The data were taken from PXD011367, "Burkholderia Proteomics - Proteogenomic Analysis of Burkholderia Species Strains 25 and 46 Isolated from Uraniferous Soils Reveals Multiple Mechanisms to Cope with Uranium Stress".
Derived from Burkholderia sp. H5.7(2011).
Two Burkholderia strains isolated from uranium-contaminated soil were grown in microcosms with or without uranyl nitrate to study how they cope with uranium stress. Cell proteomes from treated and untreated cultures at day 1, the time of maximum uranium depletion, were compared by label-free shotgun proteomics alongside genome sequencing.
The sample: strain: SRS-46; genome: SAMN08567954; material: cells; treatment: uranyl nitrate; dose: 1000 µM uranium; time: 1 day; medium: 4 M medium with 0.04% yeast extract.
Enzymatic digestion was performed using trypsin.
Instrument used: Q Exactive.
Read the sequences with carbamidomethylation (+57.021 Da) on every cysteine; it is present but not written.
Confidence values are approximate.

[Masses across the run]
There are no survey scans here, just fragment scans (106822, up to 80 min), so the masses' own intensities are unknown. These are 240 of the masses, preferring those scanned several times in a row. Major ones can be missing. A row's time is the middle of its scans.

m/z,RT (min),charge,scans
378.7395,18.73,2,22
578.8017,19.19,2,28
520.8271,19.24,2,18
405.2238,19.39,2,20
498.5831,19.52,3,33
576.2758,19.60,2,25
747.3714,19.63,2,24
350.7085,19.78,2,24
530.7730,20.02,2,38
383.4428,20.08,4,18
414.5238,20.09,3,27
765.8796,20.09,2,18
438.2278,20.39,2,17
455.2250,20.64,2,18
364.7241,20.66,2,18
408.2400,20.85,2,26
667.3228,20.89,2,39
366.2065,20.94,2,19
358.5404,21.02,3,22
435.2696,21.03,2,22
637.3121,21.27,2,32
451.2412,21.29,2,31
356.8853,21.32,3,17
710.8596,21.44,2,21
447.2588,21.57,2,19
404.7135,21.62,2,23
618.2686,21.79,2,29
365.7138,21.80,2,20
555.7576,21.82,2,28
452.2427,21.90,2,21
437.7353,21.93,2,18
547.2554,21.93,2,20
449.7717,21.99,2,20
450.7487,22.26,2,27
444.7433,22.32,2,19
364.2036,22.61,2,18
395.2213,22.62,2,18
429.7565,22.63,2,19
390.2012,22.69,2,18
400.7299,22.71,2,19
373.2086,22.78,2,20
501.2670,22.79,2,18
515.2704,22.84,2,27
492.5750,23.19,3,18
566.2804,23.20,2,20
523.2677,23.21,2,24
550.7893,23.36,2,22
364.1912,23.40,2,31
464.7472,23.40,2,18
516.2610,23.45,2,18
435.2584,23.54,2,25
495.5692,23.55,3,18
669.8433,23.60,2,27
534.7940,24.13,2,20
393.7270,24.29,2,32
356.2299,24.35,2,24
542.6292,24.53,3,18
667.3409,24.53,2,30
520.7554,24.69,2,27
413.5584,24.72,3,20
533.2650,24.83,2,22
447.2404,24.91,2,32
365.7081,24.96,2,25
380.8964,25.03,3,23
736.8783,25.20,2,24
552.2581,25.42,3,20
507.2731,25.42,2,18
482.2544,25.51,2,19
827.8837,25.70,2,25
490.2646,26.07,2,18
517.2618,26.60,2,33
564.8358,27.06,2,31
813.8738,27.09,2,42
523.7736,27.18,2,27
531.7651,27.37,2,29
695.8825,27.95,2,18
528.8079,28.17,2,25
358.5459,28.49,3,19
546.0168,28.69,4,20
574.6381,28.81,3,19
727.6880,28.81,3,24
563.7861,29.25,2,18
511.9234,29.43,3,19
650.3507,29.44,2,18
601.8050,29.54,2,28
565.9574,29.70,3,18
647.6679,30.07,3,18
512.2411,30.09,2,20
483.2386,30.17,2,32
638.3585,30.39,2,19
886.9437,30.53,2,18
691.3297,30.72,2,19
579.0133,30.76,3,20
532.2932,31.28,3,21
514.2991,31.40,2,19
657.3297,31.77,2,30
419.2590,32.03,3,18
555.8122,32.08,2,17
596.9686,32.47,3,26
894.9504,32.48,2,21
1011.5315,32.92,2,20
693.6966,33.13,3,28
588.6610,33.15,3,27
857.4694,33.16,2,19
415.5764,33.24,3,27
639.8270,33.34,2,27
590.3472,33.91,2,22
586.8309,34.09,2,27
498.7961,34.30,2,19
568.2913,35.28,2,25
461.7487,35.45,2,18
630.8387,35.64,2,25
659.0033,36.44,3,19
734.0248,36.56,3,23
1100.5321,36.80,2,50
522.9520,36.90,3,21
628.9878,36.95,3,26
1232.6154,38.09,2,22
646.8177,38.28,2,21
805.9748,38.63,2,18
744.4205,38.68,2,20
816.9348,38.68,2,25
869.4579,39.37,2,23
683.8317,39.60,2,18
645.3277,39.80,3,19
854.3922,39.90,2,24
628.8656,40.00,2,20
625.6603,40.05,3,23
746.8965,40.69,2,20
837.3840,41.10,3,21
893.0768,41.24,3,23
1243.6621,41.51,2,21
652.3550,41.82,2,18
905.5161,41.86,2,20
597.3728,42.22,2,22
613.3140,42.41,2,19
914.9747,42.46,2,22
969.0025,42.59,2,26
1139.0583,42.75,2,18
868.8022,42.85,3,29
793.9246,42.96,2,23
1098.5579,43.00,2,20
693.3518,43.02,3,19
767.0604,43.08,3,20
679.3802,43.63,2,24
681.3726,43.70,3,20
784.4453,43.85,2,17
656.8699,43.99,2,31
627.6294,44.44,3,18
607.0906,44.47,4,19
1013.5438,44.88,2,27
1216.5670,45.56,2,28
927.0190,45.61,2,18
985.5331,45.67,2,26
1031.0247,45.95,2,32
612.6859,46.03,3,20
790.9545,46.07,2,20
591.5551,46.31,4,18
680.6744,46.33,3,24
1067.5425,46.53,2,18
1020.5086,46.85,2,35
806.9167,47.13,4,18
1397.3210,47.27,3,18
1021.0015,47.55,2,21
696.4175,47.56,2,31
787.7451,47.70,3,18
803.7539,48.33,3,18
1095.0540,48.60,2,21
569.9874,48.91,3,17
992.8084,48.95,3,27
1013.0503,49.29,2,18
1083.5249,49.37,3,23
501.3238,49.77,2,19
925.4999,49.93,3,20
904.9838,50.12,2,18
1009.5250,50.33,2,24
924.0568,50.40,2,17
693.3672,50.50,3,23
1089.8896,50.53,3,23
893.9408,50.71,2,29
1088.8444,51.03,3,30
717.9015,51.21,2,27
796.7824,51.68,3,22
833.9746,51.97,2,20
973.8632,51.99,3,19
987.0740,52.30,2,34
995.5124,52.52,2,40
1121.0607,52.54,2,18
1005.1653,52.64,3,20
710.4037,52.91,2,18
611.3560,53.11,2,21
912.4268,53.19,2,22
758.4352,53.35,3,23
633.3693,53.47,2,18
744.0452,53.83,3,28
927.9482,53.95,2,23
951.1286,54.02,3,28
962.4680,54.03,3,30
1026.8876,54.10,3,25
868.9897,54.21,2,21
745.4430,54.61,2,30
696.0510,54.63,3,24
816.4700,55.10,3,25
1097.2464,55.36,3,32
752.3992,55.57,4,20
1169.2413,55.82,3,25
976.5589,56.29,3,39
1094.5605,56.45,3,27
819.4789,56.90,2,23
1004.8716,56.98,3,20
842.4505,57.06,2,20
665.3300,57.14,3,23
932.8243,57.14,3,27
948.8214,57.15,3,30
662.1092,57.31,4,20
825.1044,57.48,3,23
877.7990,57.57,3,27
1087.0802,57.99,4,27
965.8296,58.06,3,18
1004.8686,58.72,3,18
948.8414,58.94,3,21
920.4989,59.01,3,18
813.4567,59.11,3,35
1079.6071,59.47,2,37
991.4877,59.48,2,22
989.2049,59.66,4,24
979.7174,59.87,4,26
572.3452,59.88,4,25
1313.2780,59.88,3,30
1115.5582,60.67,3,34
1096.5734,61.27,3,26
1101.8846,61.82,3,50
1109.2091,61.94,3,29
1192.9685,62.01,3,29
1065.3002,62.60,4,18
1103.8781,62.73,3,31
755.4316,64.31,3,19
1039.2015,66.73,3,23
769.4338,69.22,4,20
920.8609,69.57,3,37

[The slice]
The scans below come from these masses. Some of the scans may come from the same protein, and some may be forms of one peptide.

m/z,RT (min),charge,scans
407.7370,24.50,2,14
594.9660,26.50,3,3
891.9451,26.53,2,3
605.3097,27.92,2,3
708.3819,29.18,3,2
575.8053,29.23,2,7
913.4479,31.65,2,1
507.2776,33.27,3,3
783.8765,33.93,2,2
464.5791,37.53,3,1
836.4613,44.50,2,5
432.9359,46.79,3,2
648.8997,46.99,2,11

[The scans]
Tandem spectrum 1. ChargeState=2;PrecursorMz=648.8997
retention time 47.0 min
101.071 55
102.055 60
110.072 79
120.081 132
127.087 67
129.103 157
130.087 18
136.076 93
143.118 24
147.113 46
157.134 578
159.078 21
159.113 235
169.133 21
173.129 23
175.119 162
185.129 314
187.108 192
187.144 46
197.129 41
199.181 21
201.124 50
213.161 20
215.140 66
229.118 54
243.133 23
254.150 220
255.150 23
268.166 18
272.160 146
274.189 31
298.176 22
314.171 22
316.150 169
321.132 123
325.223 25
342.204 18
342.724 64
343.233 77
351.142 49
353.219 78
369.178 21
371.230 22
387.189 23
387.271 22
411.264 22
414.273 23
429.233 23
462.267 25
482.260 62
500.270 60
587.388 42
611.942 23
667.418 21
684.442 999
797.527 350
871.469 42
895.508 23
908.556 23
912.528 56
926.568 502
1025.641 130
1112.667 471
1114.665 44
Shortlist:
1. AISVELPTVLVR, probability 0.99
Peaks accounted for: 102.06: Imm-E, 157.13: a2, 159.11: internal-SV-CO, 173.13: internal-IS-CO, 175.12: y1, 185.13: b2, 187.11: internal-SV, 201.12: internal-IS, 213.16: internal-VL, 215.14: internal-EL-CO, 229.12: internal-VE, 243.13: internal-EL, 254.15: b3-H2O, 272.16: b3, 274.19: y2, 298.18: internal-PTV, 316.15: internal-SVE, 342.20: internal-VEL, 342.72: y6++, 343.23: a4, 353.22: b4-H2O, 371.23: b4, 387.27: y3, 429.23: internal-ISVE, 482.26: b5-H2O, 500.27: b5, 587.39: y5, 667.42: y6-NH3, 684.44: y6, 797.53: y7, 908.56: y8-H2O, 926.57: y8, 1025.64: y9, 1112.67: y10

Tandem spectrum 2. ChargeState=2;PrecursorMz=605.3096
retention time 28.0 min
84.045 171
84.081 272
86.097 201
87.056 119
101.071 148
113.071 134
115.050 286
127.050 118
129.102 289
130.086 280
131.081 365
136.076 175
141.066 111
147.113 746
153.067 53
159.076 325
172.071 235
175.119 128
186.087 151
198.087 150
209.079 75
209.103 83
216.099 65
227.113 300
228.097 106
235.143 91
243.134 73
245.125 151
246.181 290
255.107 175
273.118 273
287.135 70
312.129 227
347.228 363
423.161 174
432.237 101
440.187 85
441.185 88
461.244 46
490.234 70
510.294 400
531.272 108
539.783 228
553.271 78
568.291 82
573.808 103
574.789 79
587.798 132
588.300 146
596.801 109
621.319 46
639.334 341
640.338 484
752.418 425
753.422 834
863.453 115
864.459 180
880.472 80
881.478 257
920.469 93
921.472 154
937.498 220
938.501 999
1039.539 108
Shortlist:
1. GGGTGQLEYTVK, probability 0.99
Peaks accounted for: 84.05: Imm-E-H2O, 84.08: Imm-K-NH3, 86.10: Imm-L/I, 87.06: a2, 101.07: Imm-Q, 115.05: b2, 129.10: y1-H2O, 130.09: y1-NH3, 131.08: internal-GT-CO, 136.08: Imm-Y, 141.07: internal-GT-H2O, 147.11: y1, 159.08: internal-GT, 172.07: b3, 186.09: internal-GQ, 198.09: internal-GGT-H2O, 216.10: internal-GGT, 243.13: internal-LE, 245.13: a4, 246.18: y2, 255.11: b4-H2O, 273.12: b4, 287.14: internal-TGQ, 312.13: b5-H2O, 347.23: y3, 440.19: b6-H2O, 510.29: y4, 553.27: b7-H2O, 596.80: parent-NH3++, 621.32: y5-H2O, 639.33: y5, 752.42: y6, 863.45: y7-NH3, 880.47: y7, 920.47: y8-NH3, 937.50: y8

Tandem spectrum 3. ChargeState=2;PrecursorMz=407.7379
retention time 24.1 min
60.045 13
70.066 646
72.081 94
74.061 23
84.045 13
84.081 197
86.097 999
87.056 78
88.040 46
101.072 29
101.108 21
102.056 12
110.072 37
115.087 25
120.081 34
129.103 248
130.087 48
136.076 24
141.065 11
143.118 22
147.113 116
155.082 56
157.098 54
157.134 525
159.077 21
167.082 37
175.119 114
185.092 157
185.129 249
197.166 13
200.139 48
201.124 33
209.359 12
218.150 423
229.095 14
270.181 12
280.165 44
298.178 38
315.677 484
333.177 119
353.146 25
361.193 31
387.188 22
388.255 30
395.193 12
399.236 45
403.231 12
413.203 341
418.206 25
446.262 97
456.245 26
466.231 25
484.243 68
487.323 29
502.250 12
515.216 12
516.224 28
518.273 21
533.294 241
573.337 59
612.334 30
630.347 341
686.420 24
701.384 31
Shortlist:
1. LAPSIDAK, probability 0.50
2. LAPSLDAK, probability 0.50
Peaks accounted for (first sequence): 60.05: Imm-S, 70.07: Imm-P, 84.08: Imm-K-NH3, 86.10: Imm-L/I, 88.04: Imm-D, 101.11: Imm-K, 129.10: y1-H2O, 130.09: y1-NH3, 147.11: y1, 157.10: internal-PS-CO, 157.13: a2, 167.08: internal-PS-H2O, 185.09: internal-PS, 185.13: b2, 200.14: y2-H2O, 201.12: y2-NH3, 218.15: y2, 280.17: internal-PSI-H2O, 298.18: internal-PSI, 315.68: y6++, 333.18: y3, 387.19: internal-SIDA, 413.20: internal-PSID, 446.26: y4, 484.24: internal-PSIDA, 533.29: y5, 612.33: y6-H2O, 630.35: y6, 701.38: y7

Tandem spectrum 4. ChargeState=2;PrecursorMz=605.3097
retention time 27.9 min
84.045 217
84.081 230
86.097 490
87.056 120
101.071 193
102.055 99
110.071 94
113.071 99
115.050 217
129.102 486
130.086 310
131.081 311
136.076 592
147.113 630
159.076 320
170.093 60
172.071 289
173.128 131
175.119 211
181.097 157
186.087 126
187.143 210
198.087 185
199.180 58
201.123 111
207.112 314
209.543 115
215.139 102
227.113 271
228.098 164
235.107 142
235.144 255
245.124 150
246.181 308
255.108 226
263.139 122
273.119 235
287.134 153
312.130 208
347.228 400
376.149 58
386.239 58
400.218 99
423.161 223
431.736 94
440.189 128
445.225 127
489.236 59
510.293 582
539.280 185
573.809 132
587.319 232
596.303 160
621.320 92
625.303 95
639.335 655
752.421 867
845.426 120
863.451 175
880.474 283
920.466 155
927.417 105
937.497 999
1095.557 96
The same precursor as scan 2 and at about the same time. Shared peaks include that scan's y1, y2, y3, y4, y5, y6, y7 and y8.
Shortlist:
1. GGGTGQLEYTVK, probability 0.99
Peaks accounted for: 84.05: Imm-E-H2O, 84.08: Imm-K-NH3, 86.10: Imm-L/I, 87.06: a2, 101.07: Imm-Q, 102.06: Imm-E, 115.05: b2, 129.10: y1-H2O, 130.09: y1-NH3, 131.08: internal-GT-CO, 136.08: Imm-Y, 147.11: y1, 159.08: internal-GT, 172.07: b3, 173.13: internal-TV-CO, 186.09: internal-GQ, 201.12: internal-TV, 245.12: a4, 246.18: y2, 255.11: b4-H2O, 273.12: b4, 287.13: internal-TGQ, 312.13: b5-H2O, 347.23: y3, 400.22: internal-TGQL, 431.74: y7-H2O++, 440.19: b6-H2O, 510.29: y4, 539.28: y10-H2O++, 596.30: parent-H2O++, 621.32: y5-H2O, 639.34: y5, 752.42: y6, 863.45: y7-NH3, 880.47: y7, 920.47: y8-NH3, 937.50: y8, 1095.56: y10

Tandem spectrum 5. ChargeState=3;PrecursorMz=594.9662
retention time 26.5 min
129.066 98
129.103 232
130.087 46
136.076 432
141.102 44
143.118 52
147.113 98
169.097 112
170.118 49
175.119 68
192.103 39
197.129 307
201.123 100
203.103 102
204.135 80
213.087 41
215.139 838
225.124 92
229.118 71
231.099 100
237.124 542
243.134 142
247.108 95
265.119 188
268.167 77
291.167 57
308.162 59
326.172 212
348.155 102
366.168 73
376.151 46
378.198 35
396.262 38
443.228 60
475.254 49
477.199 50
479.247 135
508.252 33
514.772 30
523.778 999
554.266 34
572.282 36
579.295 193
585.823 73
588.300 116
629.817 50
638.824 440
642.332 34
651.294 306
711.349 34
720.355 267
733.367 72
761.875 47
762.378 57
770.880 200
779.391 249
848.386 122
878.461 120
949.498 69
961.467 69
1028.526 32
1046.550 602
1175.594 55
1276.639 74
Shortlist:
1. EITYTEPAVKGDTSSGK, probability 0.99
Peaks accounted for: 129.10: y1-H2O, 130.09: y1-NH3, 136.08: Imm-Y, 141.10: internal-PA-CO, 147.11: y1, 169.10: internal-PA, 203.10: internal-TE-CO, 204.14: y2, 213.09: internal-TE-H2O, 215.14: a2, 225.12: b2-H2O, 231.10: internal-TE, 237.12: internal-TY-CO, 243.13: b2, 247.11: internal-TY-H2O, 265.12: internal-TY, 268.17: internal-PAV, 291.17: y3, 326.17: b3-H2O, 348.16: internal-TYT-H2O, 366.17: internal-TYT, 378.20: y4, 396.26: internal-PAVK, 475.25: y10++, 479.25: y5, 514.77: y11-H2O++, 523.78: y11++, 579.30: y12-H2O++, 588.30: y12++, 629.82: y13-H2O++, 638.82: y13++, 651.29: y7, 711.35: y14-H2O++, 720.36: y14++, 761.88: y15-H2O++, 762.38: y15-H2O++ M+1, 770.88: y15++, 779.39: y8, 878.46: y9, 949.50: y10, 1046.55: y11, 1175.59: y12, 1276.64: y13

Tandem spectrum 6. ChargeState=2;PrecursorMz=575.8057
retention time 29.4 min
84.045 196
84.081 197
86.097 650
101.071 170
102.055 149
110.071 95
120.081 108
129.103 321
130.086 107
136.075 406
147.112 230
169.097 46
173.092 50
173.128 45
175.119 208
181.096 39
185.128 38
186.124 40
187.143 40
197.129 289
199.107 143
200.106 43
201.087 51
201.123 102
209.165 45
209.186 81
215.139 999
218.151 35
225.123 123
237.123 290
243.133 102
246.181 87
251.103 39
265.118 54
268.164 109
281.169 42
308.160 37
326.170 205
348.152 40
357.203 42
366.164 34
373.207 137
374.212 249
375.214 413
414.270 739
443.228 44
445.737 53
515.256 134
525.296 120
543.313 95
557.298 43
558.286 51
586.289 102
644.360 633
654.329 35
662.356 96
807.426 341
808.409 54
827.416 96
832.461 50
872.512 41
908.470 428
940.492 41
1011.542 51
Relative to scan 5, the neutral mass is about 632.28 Da lighter. The peaks in common include scan 5's b2 and y1. Moved by the same mass: that scan's y9 to 246.18 (y2 here), y11 to 414.27 (y4 here), y12 to 543.31 (y5 here), y13 to 644.36 (y6 here).
Shortlist:
1. EITYTEPAVK, probability 0.99
Peaks accounted for: 84.05: Imm-E-H2O, 84.08: Imm-K-NH3, 86.10: Imm-L/I, 102.06: a1, 129.10: y1-H2O, 130.09: y1-NH3, 136.08: Imm-Y, 147.11: y1, 169.10: internal-PA, 215.14: a2, 225.12: b2-H2O, 237.12: internal-TY-CO, 243.13: b2, 246.18: y2, 265.12: internal-TY, 268.16: internal-PAV, 326.17: b3-H2O, 366.16: internal-TYT, 414.27: y4, 445.74: y8-H2O++, 543.31: y5, 644.36: y6, 807.43: y7, 908.47: y8

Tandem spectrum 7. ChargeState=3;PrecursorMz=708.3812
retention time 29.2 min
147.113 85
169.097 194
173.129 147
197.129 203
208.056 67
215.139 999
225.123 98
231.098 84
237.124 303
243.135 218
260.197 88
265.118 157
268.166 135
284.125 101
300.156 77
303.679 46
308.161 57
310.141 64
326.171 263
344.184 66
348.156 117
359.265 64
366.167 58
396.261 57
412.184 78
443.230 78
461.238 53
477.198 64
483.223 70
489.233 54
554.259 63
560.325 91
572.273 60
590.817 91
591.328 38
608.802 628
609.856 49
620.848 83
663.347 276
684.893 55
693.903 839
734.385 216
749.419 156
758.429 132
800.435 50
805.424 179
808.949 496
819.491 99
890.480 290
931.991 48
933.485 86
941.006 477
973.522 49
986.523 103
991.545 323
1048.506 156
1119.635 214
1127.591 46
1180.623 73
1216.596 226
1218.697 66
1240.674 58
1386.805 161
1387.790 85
Against scan 5, the neutral mass is about 340.25 Da heavier. Recurring here: scan 5's b2 and y1. Moved by the same mass: that scan's y5 to 819.49 (y8 here), y7 to 991.55 (y10 here), y8 to 1119.64 (y11 here), y9 to 1218.70 (y12 here), y11 to 1386.81 (y14 here).
Shortlist:
1. EITYTEPAVKGDTSSGKVLK, probability 0.99
Peaks accounted for: 147.11: y1, 169.10: internal-PA, 215.14: a2, 225.12: b2-H2O, 231.10: internal-TE, 237.12: internal-TY-CO, 243.14: b2, 260.20: y2, 265.12: internal-TY, 268.17: internal-PAV, 326.17: b3-H2O, 344.18: b3, 348.16: internal-TYT-H2O, 359.27: y3, 366.17: internal-TYT, 396.26: internal-PAVK, 489.23: b4-H2O, 560.33: y11++, 609.86: y12++, 684.89: y14-H2O++, 693.90: y14++, 749.42: y15-H2O++, 758.43: y15++, 800.44: y16-NH3++, 808.95: y16++, 819.49: y8, 890.48: y17++, 931.99: y18-H2O++, 941.01: y18++, 973.52: y10-H2O, 991.55: y10, 1119.64: y11, 1218.70: y12, 1386.81: y14

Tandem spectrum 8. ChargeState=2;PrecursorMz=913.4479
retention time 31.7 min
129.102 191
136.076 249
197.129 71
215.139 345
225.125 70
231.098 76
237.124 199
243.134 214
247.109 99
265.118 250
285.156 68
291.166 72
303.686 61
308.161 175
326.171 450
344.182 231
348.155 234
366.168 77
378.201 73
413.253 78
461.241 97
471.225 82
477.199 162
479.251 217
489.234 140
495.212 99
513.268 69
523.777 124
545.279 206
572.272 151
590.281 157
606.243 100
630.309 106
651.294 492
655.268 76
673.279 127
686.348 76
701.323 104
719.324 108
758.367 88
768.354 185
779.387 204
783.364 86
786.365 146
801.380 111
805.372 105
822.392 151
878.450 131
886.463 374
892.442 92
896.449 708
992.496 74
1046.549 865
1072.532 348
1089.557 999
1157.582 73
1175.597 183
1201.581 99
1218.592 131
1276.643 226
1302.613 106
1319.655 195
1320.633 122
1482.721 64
Against scan 5, the neutral mass is about 43.00 Da heavier. The peaks in common include scan 5's b2, y3, y4, y5 and y7. Moved by the same mass, divided by the ion's charge: scan 5's y8 to 822.39, y10 to 992.50, y11 to 1089.56, y11++ to 545.28, y12 to 1218.59.
Shortlist:
1. EITYTEPAVK[+43.0058]GDTSSGK, probability 0.90
Peaks accounted for: 129.10: y1-H2O, 136.08: Imm-Y, 215.14: a2, 225.13: b2-H2O, 231.10: internal-TE, 237.12: internal-TY-CO, 243.13: b2, 247.11: internal-TY-H2O, 265.12: internal-TY, 291.17: y3, 326.17: b3-H2O, 344.18: b3, 348.16: internal-TYT-H2O, 366.17: internal-TYT, 378.20: y4, 461.24: y9++, 479.25: y5, 489.23: b4-H2O, 495.21: internal-TYTE, 545.28: y11++, 590.28: b5-H2O, 651.29: y7, 719.32: b6-H2O, 768.35: b14++, 783.36: y15-H2O++, 805.37: y8-NH3, 822.39: y8, 992.50: y10, 1072.53: y11-NH3, 1089.56: y11, 1157.58: b10-H2O, 1175.60: b10, 1201.58: y12-NH3, 1218.59: y12, 1302.61: y13-NH3, 1319.66: y13, 1482.72: y14

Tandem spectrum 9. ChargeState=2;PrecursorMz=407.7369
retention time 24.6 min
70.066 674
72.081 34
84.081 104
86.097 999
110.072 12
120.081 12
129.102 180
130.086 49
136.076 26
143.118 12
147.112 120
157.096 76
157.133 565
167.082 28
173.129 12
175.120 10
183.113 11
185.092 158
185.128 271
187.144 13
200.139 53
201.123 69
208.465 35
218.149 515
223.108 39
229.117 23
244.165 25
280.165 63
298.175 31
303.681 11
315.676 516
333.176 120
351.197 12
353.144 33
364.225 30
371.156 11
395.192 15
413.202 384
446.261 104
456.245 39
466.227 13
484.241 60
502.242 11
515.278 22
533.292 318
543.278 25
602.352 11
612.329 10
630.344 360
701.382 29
Shortlist:
1. LAPSIDAK, probability 0.50
2. LAPSLDAK, probability 0.50
Peaks accounted for (first sequence): 70.07: Imm-P, 84.08: Imm-K-NH3, 86.10: Imm-L/I, 129.10: y1-H2O, 130.09: y1-NH3, 147.11: y1, 157.10: internal-PS-CO, 157.13: a2, 167.08: internal-PS-H2O, 185.09: internal-PS, 185.13: b2, 200.14: y2-H2O, 201.12: y2-NH3, 218.15: y2, 229.12: internal-ID, 280.17: internal-PSI-H2O, 298.18: internal-PSI, 315.68: y6++, 333.18: y3, 351.20: y7++, 413.20: internal-PSID, 446.26: y4, 484.24: internal-PSIDA, 515.28: y5-H2O, 533.29: y5, 612.33: y6-H2O, 630.34: y6, 701.38: y7

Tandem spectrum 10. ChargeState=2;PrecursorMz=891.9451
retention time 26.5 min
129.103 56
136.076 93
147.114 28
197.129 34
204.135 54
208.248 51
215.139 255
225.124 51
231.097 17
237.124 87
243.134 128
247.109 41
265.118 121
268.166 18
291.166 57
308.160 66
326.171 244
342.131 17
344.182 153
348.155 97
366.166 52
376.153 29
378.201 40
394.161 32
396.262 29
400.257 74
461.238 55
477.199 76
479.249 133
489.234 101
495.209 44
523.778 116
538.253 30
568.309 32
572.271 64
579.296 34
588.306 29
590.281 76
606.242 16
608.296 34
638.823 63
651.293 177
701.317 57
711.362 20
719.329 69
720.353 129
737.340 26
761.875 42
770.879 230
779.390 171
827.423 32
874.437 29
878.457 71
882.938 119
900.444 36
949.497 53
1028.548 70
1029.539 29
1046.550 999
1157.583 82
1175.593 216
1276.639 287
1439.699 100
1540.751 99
Same neutral mass as scan 5, in a different charge state and at about the same time. Recurring here: that scan's y11, y11++, y12, y12++, y13, y13++, y14++ and y15++.
Shortlist:
1. EITYTEPAVKGDTSSGK, probability 0.99
Peaks accounted for: 129.10: y1-H2O, 136.08: Imm-Y, 147.11: y1, 204.14: y2, 215.14: a2, 225.12: b2-H2O, 231.10: internal-TE, 237.12: internal-TY-CO, 243.13: b2, 247.11: internal-TY-H2O, 265.12: internal-TY, 268.17: internal-PAV, 291.17: y3, 326.17: b3-H2O, 344.18: b3, 348.16: internal-TYT-H2O, 366.17: internal-TYT, 376.15: internal-YTE-H2O, 378.20: y4, 394.16: internal-YTE, 396.26: internal-PAVK, 461.24: y5-H2O, 479.25: y5, 489.23: b4-H2O, 495.21: internal-TYTE, 523.78: y11++, 568.31: internal-PAVKGD, 579.30: y12-H2O++, 588.31: y12++, 590.28: b5-H2O, 608.30: b5, 638.82: y13++, 651.29: y7, 719.33: b6-H2O, 720.35: y14++, 737.34: b6, 761.88: y15-H2O++, 770.88: y15++, 779.39: y8, 827.42: y16++, 878.46: y9, 882.94: parent-H2O++, 949.50: y10, 1028.55: y11-H2O, 1046.55: y11, 1157.58: y12-H2O, 1175.59: y12, 1276.64: y13, 1439.70: y14, 1540.75: y15

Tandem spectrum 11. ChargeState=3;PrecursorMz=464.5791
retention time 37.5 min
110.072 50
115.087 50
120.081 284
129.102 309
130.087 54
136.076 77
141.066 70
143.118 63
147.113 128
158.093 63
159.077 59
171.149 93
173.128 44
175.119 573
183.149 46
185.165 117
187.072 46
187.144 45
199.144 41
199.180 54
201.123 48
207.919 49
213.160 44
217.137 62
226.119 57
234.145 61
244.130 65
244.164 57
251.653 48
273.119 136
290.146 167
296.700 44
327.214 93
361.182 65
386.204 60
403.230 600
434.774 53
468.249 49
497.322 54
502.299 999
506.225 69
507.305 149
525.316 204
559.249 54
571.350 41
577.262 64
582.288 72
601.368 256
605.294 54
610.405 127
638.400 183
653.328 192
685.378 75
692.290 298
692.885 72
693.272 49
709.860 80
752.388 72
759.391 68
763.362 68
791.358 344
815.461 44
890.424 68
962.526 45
Shortlist:
1. ADDKFDVVVLDR, probability 0.99
Peaks accounted for: 120.08: Imm-F, 158.09: y1-NH3, 159.08: a2, 171.15: internal-VV-CO, 175.12: y1, 185.17: internal-VL-CO, 187.07: b2, 199.14: internal-VV, 213.16: internal-VL, 244.13: internal-DK, 251.65: y4++, 273.12: y2-NH3, 290.15: y2, 386.20: y3-NH3, 403.23: y3, 502.30: y4, 506.23: internal-DDKF, 559.25: b5-H2O, 577.26: b5, 601.37: y5, 692.29: b6, 763.36: a7, 791.36: b7, 815.46: y7, 890.42: b8, 962.53: y8

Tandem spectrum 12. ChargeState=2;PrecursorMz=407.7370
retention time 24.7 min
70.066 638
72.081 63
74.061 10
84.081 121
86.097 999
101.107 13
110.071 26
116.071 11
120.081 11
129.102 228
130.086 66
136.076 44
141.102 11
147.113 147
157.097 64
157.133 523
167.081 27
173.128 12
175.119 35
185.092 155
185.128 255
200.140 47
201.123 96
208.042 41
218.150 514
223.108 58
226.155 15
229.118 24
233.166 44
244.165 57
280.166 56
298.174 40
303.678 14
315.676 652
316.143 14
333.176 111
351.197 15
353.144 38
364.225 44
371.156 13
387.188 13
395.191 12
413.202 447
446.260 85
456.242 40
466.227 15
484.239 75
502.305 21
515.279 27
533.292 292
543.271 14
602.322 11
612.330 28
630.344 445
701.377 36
Shortlist:
1. LAPSIDAK, probability 0.50
2. LAPSLDAK, probability 0.50
Peaks accounted for (first sequence): 70.07: Imm-P, 84.08: Imm-K-NH3, 86.10: Imm-L/I, 101.11: Imm-K, 129.10: y1-H2O, 130.09: y1-NH3, 147.11: y1, 157.10: internal-PS-CO, 157.13: a2, 167.08: internal-PS-H2O, 185.09: internal-PS, 185.13: b2, 200.14: y2-H2O, 201.12: y2-NH3, 218.15: y2, 229.12: internal-ID, 280.17: internal-PSI-H2O, 298.17: internal-PSI, 315.68: y6++, 333.18: y3, 351.20: y7++, 387.19: internal-SIDA, 413.20: internal-PSID, 446.26: y4, 484.24: internal-PSIDA, 515.28: y5-H2O, 533.29: y5, 612.33: y6-H2O, 630.34: y6, 701.38: y7

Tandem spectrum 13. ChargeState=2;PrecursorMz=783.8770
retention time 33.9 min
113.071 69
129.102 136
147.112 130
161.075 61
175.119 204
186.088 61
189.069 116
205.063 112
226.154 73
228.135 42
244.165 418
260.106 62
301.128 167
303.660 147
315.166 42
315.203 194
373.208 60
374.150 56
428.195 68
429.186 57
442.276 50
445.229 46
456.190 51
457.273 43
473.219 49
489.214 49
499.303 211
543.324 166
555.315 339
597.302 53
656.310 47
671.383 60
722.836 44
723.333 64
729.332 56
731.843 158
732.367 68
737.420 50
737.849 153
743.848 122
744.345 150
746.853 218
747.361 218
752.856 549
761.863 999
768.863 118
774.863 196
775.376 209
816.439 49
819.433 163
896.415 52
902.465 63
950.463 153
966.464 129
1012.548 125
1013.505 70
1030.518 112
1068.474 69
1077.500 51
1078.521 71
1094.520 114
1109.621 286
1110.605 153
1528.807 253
Shortlist:
1. GMANVQM[+15.9949]SFQAAAPK, probability 0.99
Peaks accounted for: 129.10: y1-H2O, 147.11: y1, 161.08: a2, 189.07: b2, 226.15: y2-H2O, 244.17: y2, 260.11: b3, 315.20: y3, 374.15: b4, 456.19: b5-NH3, 457.27: y5, 473.22: b5, 489.21: internal-NVQM[+15.9949], 597.30: y11++, 746.85: y14-NH3++, 747.36: y14-NH3++ M+1, 774.86: parent-H2O++, 819.43: y8, 966.46: y9, 1077.50: y10-NH3, 1094.52: y10

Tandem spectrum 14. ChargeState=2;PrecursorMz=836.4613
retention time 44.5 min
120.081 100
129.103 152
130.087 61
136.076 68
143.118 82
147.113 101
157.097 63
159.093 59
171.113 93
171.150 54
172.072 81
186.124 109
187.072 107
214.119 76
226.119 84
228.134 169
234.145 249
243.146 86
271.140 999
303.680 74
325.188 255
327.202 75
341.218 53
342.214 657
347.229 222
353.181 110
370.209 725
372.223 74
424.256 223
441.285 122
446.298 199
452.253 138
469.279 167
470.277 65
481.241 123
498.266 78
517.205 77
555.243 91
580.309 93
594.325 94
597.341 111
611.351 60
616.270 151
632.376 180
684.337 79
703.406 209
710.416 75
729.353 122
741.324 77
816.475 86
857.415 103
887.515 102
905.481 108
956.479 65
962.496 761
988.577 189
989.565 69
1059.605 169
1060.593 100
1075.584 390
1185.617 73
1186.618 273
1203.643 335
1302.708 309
Shortlist:
1. VGNVVQIGSDAWVISK, probability 0.99
Peaks accounted for: 129.10: a2, 130.09: y1-NH3, 143.12: internal-IG-CO, 147.11: y1, 157.10: b2, 159.09: Imm-W, 171.11: internal-IG, 172.07: internal-GN, 186.12: internal-NV-CO, 187.07: internal-DA, 214.12: internal-NV, 228.13: internal-VQ, 234.15: y2, 243.15: a3, 271.14: b3, 327.20: internal-VVQ, 341.22: internal-VQI, 342.21: a4, 347.23: y3, 353.18: b4-NH3, 370.21: b4, 441.29: a5, 446.30: y4, 452.25: b5-NH3, 469.28: b5, 470.28: internal-AWVI, 580.31: b6-NH3, 597.34: b6, 632.38: y5, 703.41: y6, 710.42: b7, 905.48: y8, 962.50: y9, 1075.58: y10, 1185.62: y11-H2O, 1186.62: y11-NH3, 1203.64: y11, 1302.71: y12

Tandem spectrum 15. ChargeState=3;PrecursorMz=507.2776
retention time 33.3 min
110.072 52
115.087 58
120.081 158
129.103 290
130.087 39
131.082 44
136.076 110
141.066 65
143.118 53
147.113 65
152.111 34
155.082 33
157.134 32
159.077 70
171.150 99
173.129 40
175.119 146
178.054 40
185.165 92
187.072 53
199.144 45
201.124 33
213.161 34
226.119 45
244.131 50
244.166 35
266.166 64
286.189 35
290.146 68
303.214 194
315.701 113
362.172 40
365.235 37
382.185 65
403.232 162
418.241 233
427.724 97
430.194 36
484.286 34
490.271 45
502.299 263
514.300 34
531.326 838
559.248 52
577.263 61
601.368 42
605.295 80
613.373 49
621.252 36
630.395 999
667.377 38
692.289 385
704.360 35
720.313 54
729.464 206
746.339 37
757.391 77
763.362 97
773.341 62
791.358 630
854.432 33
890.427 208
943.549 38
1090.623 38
Relative to scan 11, the neutral mass is about 128.10 Da heavier. Recurring here: scan 11's b2, b5, b6, b7 and b8. Moved by the same mass, divided by the ion's charge: scan 11's y1 to 303.21 (y2 here), y2 to 418.24 (y3 here), y3 to 531.33 (y4 here), y4 to 630.40 (y5 here), y4++ to 315.70 (y5++ here).
Shortlist:
1. ADDKFDVVVLDRK, probability 0.99
Peaks accounted for: 120.08: Imm-F, 129.10: y1-H2O, 130.09: y1-NH3, 147.11: y1, 152.11: y2++, 159.08: a2, 171.15: internal-VV-CO, 185.17: internal-VL-CO, 187.07: b2, 199.14: internal-VV, 213.16: internal-VL, 244.13: internal-DK, 266.17: y4++, 286.19: y2-NH3, 303.21: y2, 315.70: y5++, 362.17: internal-FDV, 365.24: y6++, 418.24: y3, 430.19: b4, 484.29: internal-VLDR, 490.27: internal-KFDV, 514.30: y4-NH3, 531.33: y4, 559.25: b5-H2O, 577.26: b5, 613.37: y5-NH3, 630.40: y5, 667.38: y11++, 692.29: b6, 729.46: y6, 763.36: a7, 773.34: b7-H2O, 791.36: b7, 890.43: b8, 1090.62: y9

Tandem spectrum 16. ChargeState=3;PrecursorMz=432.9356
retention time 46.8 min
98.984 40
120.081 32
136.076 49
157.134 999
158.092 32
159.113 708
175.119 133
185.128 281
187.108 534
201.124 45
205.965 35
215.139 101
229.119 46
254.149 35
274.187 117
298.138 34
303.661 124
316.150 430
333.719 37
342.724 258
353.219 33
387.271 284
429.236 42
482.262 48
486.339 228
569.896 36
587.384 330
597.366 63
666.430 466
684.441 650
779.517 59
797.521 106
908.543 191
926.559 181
Same neutral mass as scan 1, at another charge and at about the same time. Recurring here: scan 1's y1, y2, y3, y5, y6, y6++, y7 and y8.
Shortlist:
1. AISVELPTVLVR, probability 0.99
Peaks accounted for: 157.13: a2, 158.09: y1-NH3, 159.11: internal-SV-CO, 175.12: y1, 185.13: b2, 187.11: internal-SV, 201.12: internal-IS, 229.12: internal-VE, 254.15: b3-H2O, 274.19: y2, 298.14: internal-SVE-H2O, 316.15: internal-SVE, 333.72: y6-H2O++, 342.72: y6++, 353.22: b4-H2O, 387.27: y3, 429.24: internal-ISVE, 482.26: b5-H2O, 486.34: y4, 587.38: y5, 666.43: y6-H2O, 684.44: y6, 779.52: y7-H2O, 797.52: y7, 926.56: y8

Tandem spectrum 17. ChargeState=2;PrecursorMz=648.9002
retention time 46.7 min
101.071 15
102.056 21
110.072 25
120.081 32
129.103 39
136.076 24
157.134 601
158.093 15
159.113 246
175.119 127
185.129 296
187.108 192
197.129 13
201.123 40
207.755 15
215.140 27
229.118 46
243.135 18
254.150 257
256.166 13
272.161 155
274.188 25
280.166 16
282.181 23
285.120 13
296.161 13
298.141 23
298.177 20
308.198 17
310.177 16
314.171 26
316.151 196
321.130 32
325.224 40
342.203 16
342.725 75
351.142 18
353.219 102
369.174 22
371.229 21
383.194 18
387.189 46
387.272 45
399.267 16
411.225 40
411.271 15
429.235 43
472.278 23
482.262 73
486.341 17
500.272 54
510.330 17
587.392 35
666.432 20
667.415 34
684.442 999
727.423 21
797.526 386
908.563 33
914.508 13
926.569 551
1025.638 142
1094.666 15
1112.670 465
Same neutral mass as scan 16, in a different charge state and at about the same time. Shared peaks include scan 16's y2, y3, y4, y5, y6, y6++, y7 and y8.
Shortlist:
1. AISVELPTVLVR, probability 0.99
Peaks accounted for: 102.06: Imm-E, 157.13: a2, 158.09: y1-NH3, 159.11: internal-SV-CO, 175.12: y1, 185.13: b2, 187.11: internal-SV, 201.12: internal-IS, 215.14: internal-EL-CO, 229.12: internal-VE, 243.14: internal-EL, 254.15: b3-H2O, 272.16: b3, 274.19: y2, 280.17: internal-PTV-H2O, 298.14: internal-SVE-H2O, 298.18: internal-PTV, 316.15: internal-SVE, 342.20: internal-VEL, 342.73: y6++, 353.22: b4-H2O, 371.23: b4, 387.27: y3, 399.27: y7++, 429.24: internal-ISVE, 472.28: a5, 482.26: b5-H2O, 486.34: y4, 500.27: b5, 510.33: internal-PTVLV, 587.39: y5, 666.43: y6-H2O, 667.42: y6-NH3, 684.44: y6, 797.53: y7, 908.56: y8-H2O, 926.57: y8, 1025.64: y9, 1094.67: y10-H2O, 1112.67: y10

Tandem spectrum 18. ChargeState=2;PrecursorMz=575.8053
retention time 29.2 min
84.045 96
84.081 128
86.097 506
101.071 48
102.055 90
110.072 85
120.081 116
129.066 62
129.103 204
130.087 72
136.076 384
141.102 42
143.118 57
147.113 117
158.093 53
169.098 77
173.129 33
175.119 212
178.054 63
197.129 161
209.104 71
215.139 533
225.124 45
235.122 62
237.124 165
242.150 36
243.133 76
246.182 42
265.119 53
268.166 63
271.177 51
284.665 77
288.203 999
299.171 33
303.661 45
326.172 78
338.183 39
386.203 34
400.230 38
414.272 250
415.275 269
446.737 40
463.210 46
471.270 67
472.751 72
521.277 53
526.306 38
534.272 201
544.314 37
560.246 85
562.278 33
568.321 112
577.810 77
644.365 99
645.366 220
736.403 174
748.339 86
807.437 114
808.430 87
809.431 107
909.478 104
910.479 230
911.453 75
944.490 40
The same precursor as scan 6 and at about the same time. Shared peaks include that scan's b2, y1, y2, y4 and y6.
Shortlist:
1. EITYTEPAVK, probability 0.99
Peaks accounted for: 84.05: Imm-E-H2O, 84.08: Imm-K-NH3, 86.10: Imm-L/I, 102.06: a1, 129.10: y1-H2O, 130.09: y1-NH3, 136.08: Imm-Y, 147.11: y1, 215.14: a2, 225.12: b2-H2O, 243.13: b2, 246.18: y2, 268.17: internal-PAV, 326.17: b3-H2O, 414.27: y4, 644.37: y6

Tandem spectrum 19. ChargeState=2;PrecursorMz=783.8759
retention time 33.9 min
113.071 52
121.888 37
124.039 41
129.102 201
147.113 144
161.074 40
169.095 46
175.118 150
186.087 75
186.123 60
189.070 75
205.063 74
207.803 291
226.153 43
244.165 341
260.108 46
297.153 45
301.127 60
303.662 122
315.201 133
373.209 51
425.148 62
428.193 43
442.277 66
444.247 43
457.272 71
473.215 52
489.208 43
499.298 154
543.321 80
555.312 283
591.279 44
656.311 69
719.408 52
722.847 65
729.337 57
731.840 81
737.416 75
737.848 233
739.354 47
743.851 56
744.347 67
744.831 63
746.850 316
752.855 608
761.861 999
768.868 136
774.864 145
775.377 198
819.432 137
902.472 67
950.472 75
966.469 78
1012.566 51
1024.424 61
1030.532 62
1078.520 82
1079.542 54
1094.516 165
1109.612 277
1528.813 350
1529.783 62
Same precursor as scan 13 and at about the same time. Shared peaks include scan 13's b5, y1, y2, y3, y5, y8, y9 and y10.
Shortlist:
1. GMANVQM[+15.9949]SFQAAAPK, probability 0.98
Peaks accounted for: 129.10: y1-H2O, 147.11: y1, 161.07: a2, 189.07: b2, 226.15: y2-H2O, 244.17: y2, 260.11: b3, 315.20: y3, 457.27: y5, 473.22: b5, 489.21: internal-NVQM[+15.9949], 746.85: y14-NH3++, 774.86: parent-H2O++, 819.43: y8, 902.47: y9-CH4SO, 966.47: y9, 1030.53: y10-CH4SO, 1094.52: y10

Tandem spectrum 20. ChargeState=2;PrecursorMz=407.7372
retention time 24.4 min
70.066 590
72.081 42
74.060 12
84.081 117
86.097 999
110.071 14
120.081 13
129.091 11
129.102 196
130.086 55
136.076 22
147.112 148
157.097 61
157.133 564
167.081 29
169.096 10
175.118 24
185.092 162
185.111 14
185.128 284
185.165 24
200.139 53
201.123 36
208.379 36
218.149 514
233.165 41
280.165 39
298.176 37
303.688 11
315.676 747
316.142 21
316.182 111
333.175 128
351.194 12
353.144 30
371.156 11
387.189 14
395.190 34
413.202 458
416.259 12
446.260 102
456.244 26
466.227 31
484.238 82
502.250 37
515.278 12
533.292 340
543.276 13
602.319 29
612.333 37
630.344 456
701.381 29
Shortlist:
1. LAPSIDAK, probability 0.50
2. LAPSLDAK, probability 0.50
Peaks accounted for (first sequence): 70.07: Imm-P, 84.08: Imm-K-NH3, 86.10: Imm-L/I, 129.10: y1-H2O, 130.09: y1-NH3, 147.11: y1, 157.10: internal-PS-CO, 157.13: a2, 167.08: internal-PS-H2O, 169.10: internal-AP, 185.09: internal-PS, 185.13: b2, 200.14: y2-H2O, 201.12: y2-NH3, 218.15: y2, 280.17: internal-PSI-H2O, 298.18: internal-PSI, 315.68: y6++, 333.18: y3, 351.19: y7++, 387.19: internal-SIDA, 413.20: internal-PSID, 446.26: y4, 484.24: internal-PSIDA, 515.28: y5-H2O, 533.29: y5, 612.33: y6-H2O, 630.34: y6, 701.38: y7

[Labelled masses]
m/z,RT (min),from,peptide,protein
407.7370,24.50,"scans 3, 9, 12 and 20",LAPSIDAK (I or L uncertain),Uncharacterized protein (A0A107I5F3)
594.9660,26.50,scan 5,EITYTEPAVKGDTSSGK,efp
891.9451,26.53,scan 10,EITYTEPAVKGDTSSGK,efp
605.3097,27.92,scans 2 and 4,GGGTGQLEYTVK,Uncharacterized protein (A0A107I5F3)
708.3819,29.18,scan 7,EITYTEPAVKGDTSSGKVLK,efp
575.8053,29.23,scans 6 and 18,EITYTEPAVK,efp
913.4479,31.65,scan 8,EITYTEPAVK[+43.0058]GDTSSGK,efp
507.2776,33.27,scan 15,ADDKFDVVVLDRK,efp
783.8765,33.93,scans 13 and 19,GMANVQM[+15.9949]SFQAAAPK,Uncharacterized protein (A0A107I5F3)
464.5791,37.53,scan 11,ADDKFDVVVLDR,efp
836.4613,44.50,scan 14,VGNVVQIGSDAWVISK,efp
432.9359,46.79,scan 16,AISVELPTVLVR,efp
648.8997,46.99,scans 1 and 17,AISVELPTVLVR,efp

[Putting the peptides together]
- Scans 1, 5, 6, 7, 8, 10, 11, 14, 15, 16, 17 and 18: 7 peptides of Elongation factor P (efp, A0A117XEJ2, Burkholderia ubonensis). These scans cover residues 9-24, 56-68 and 119-150 of its 185 residues.
- Scans 2, 3, 4, 9, 12, 13, 19 and 20: 3 peptides of Uncharacterized protein (WM16_11105, A0A107I5F3, Burkholderia ubonensis). These scans cover residues 37-48 and 110-132 of its 183 residues.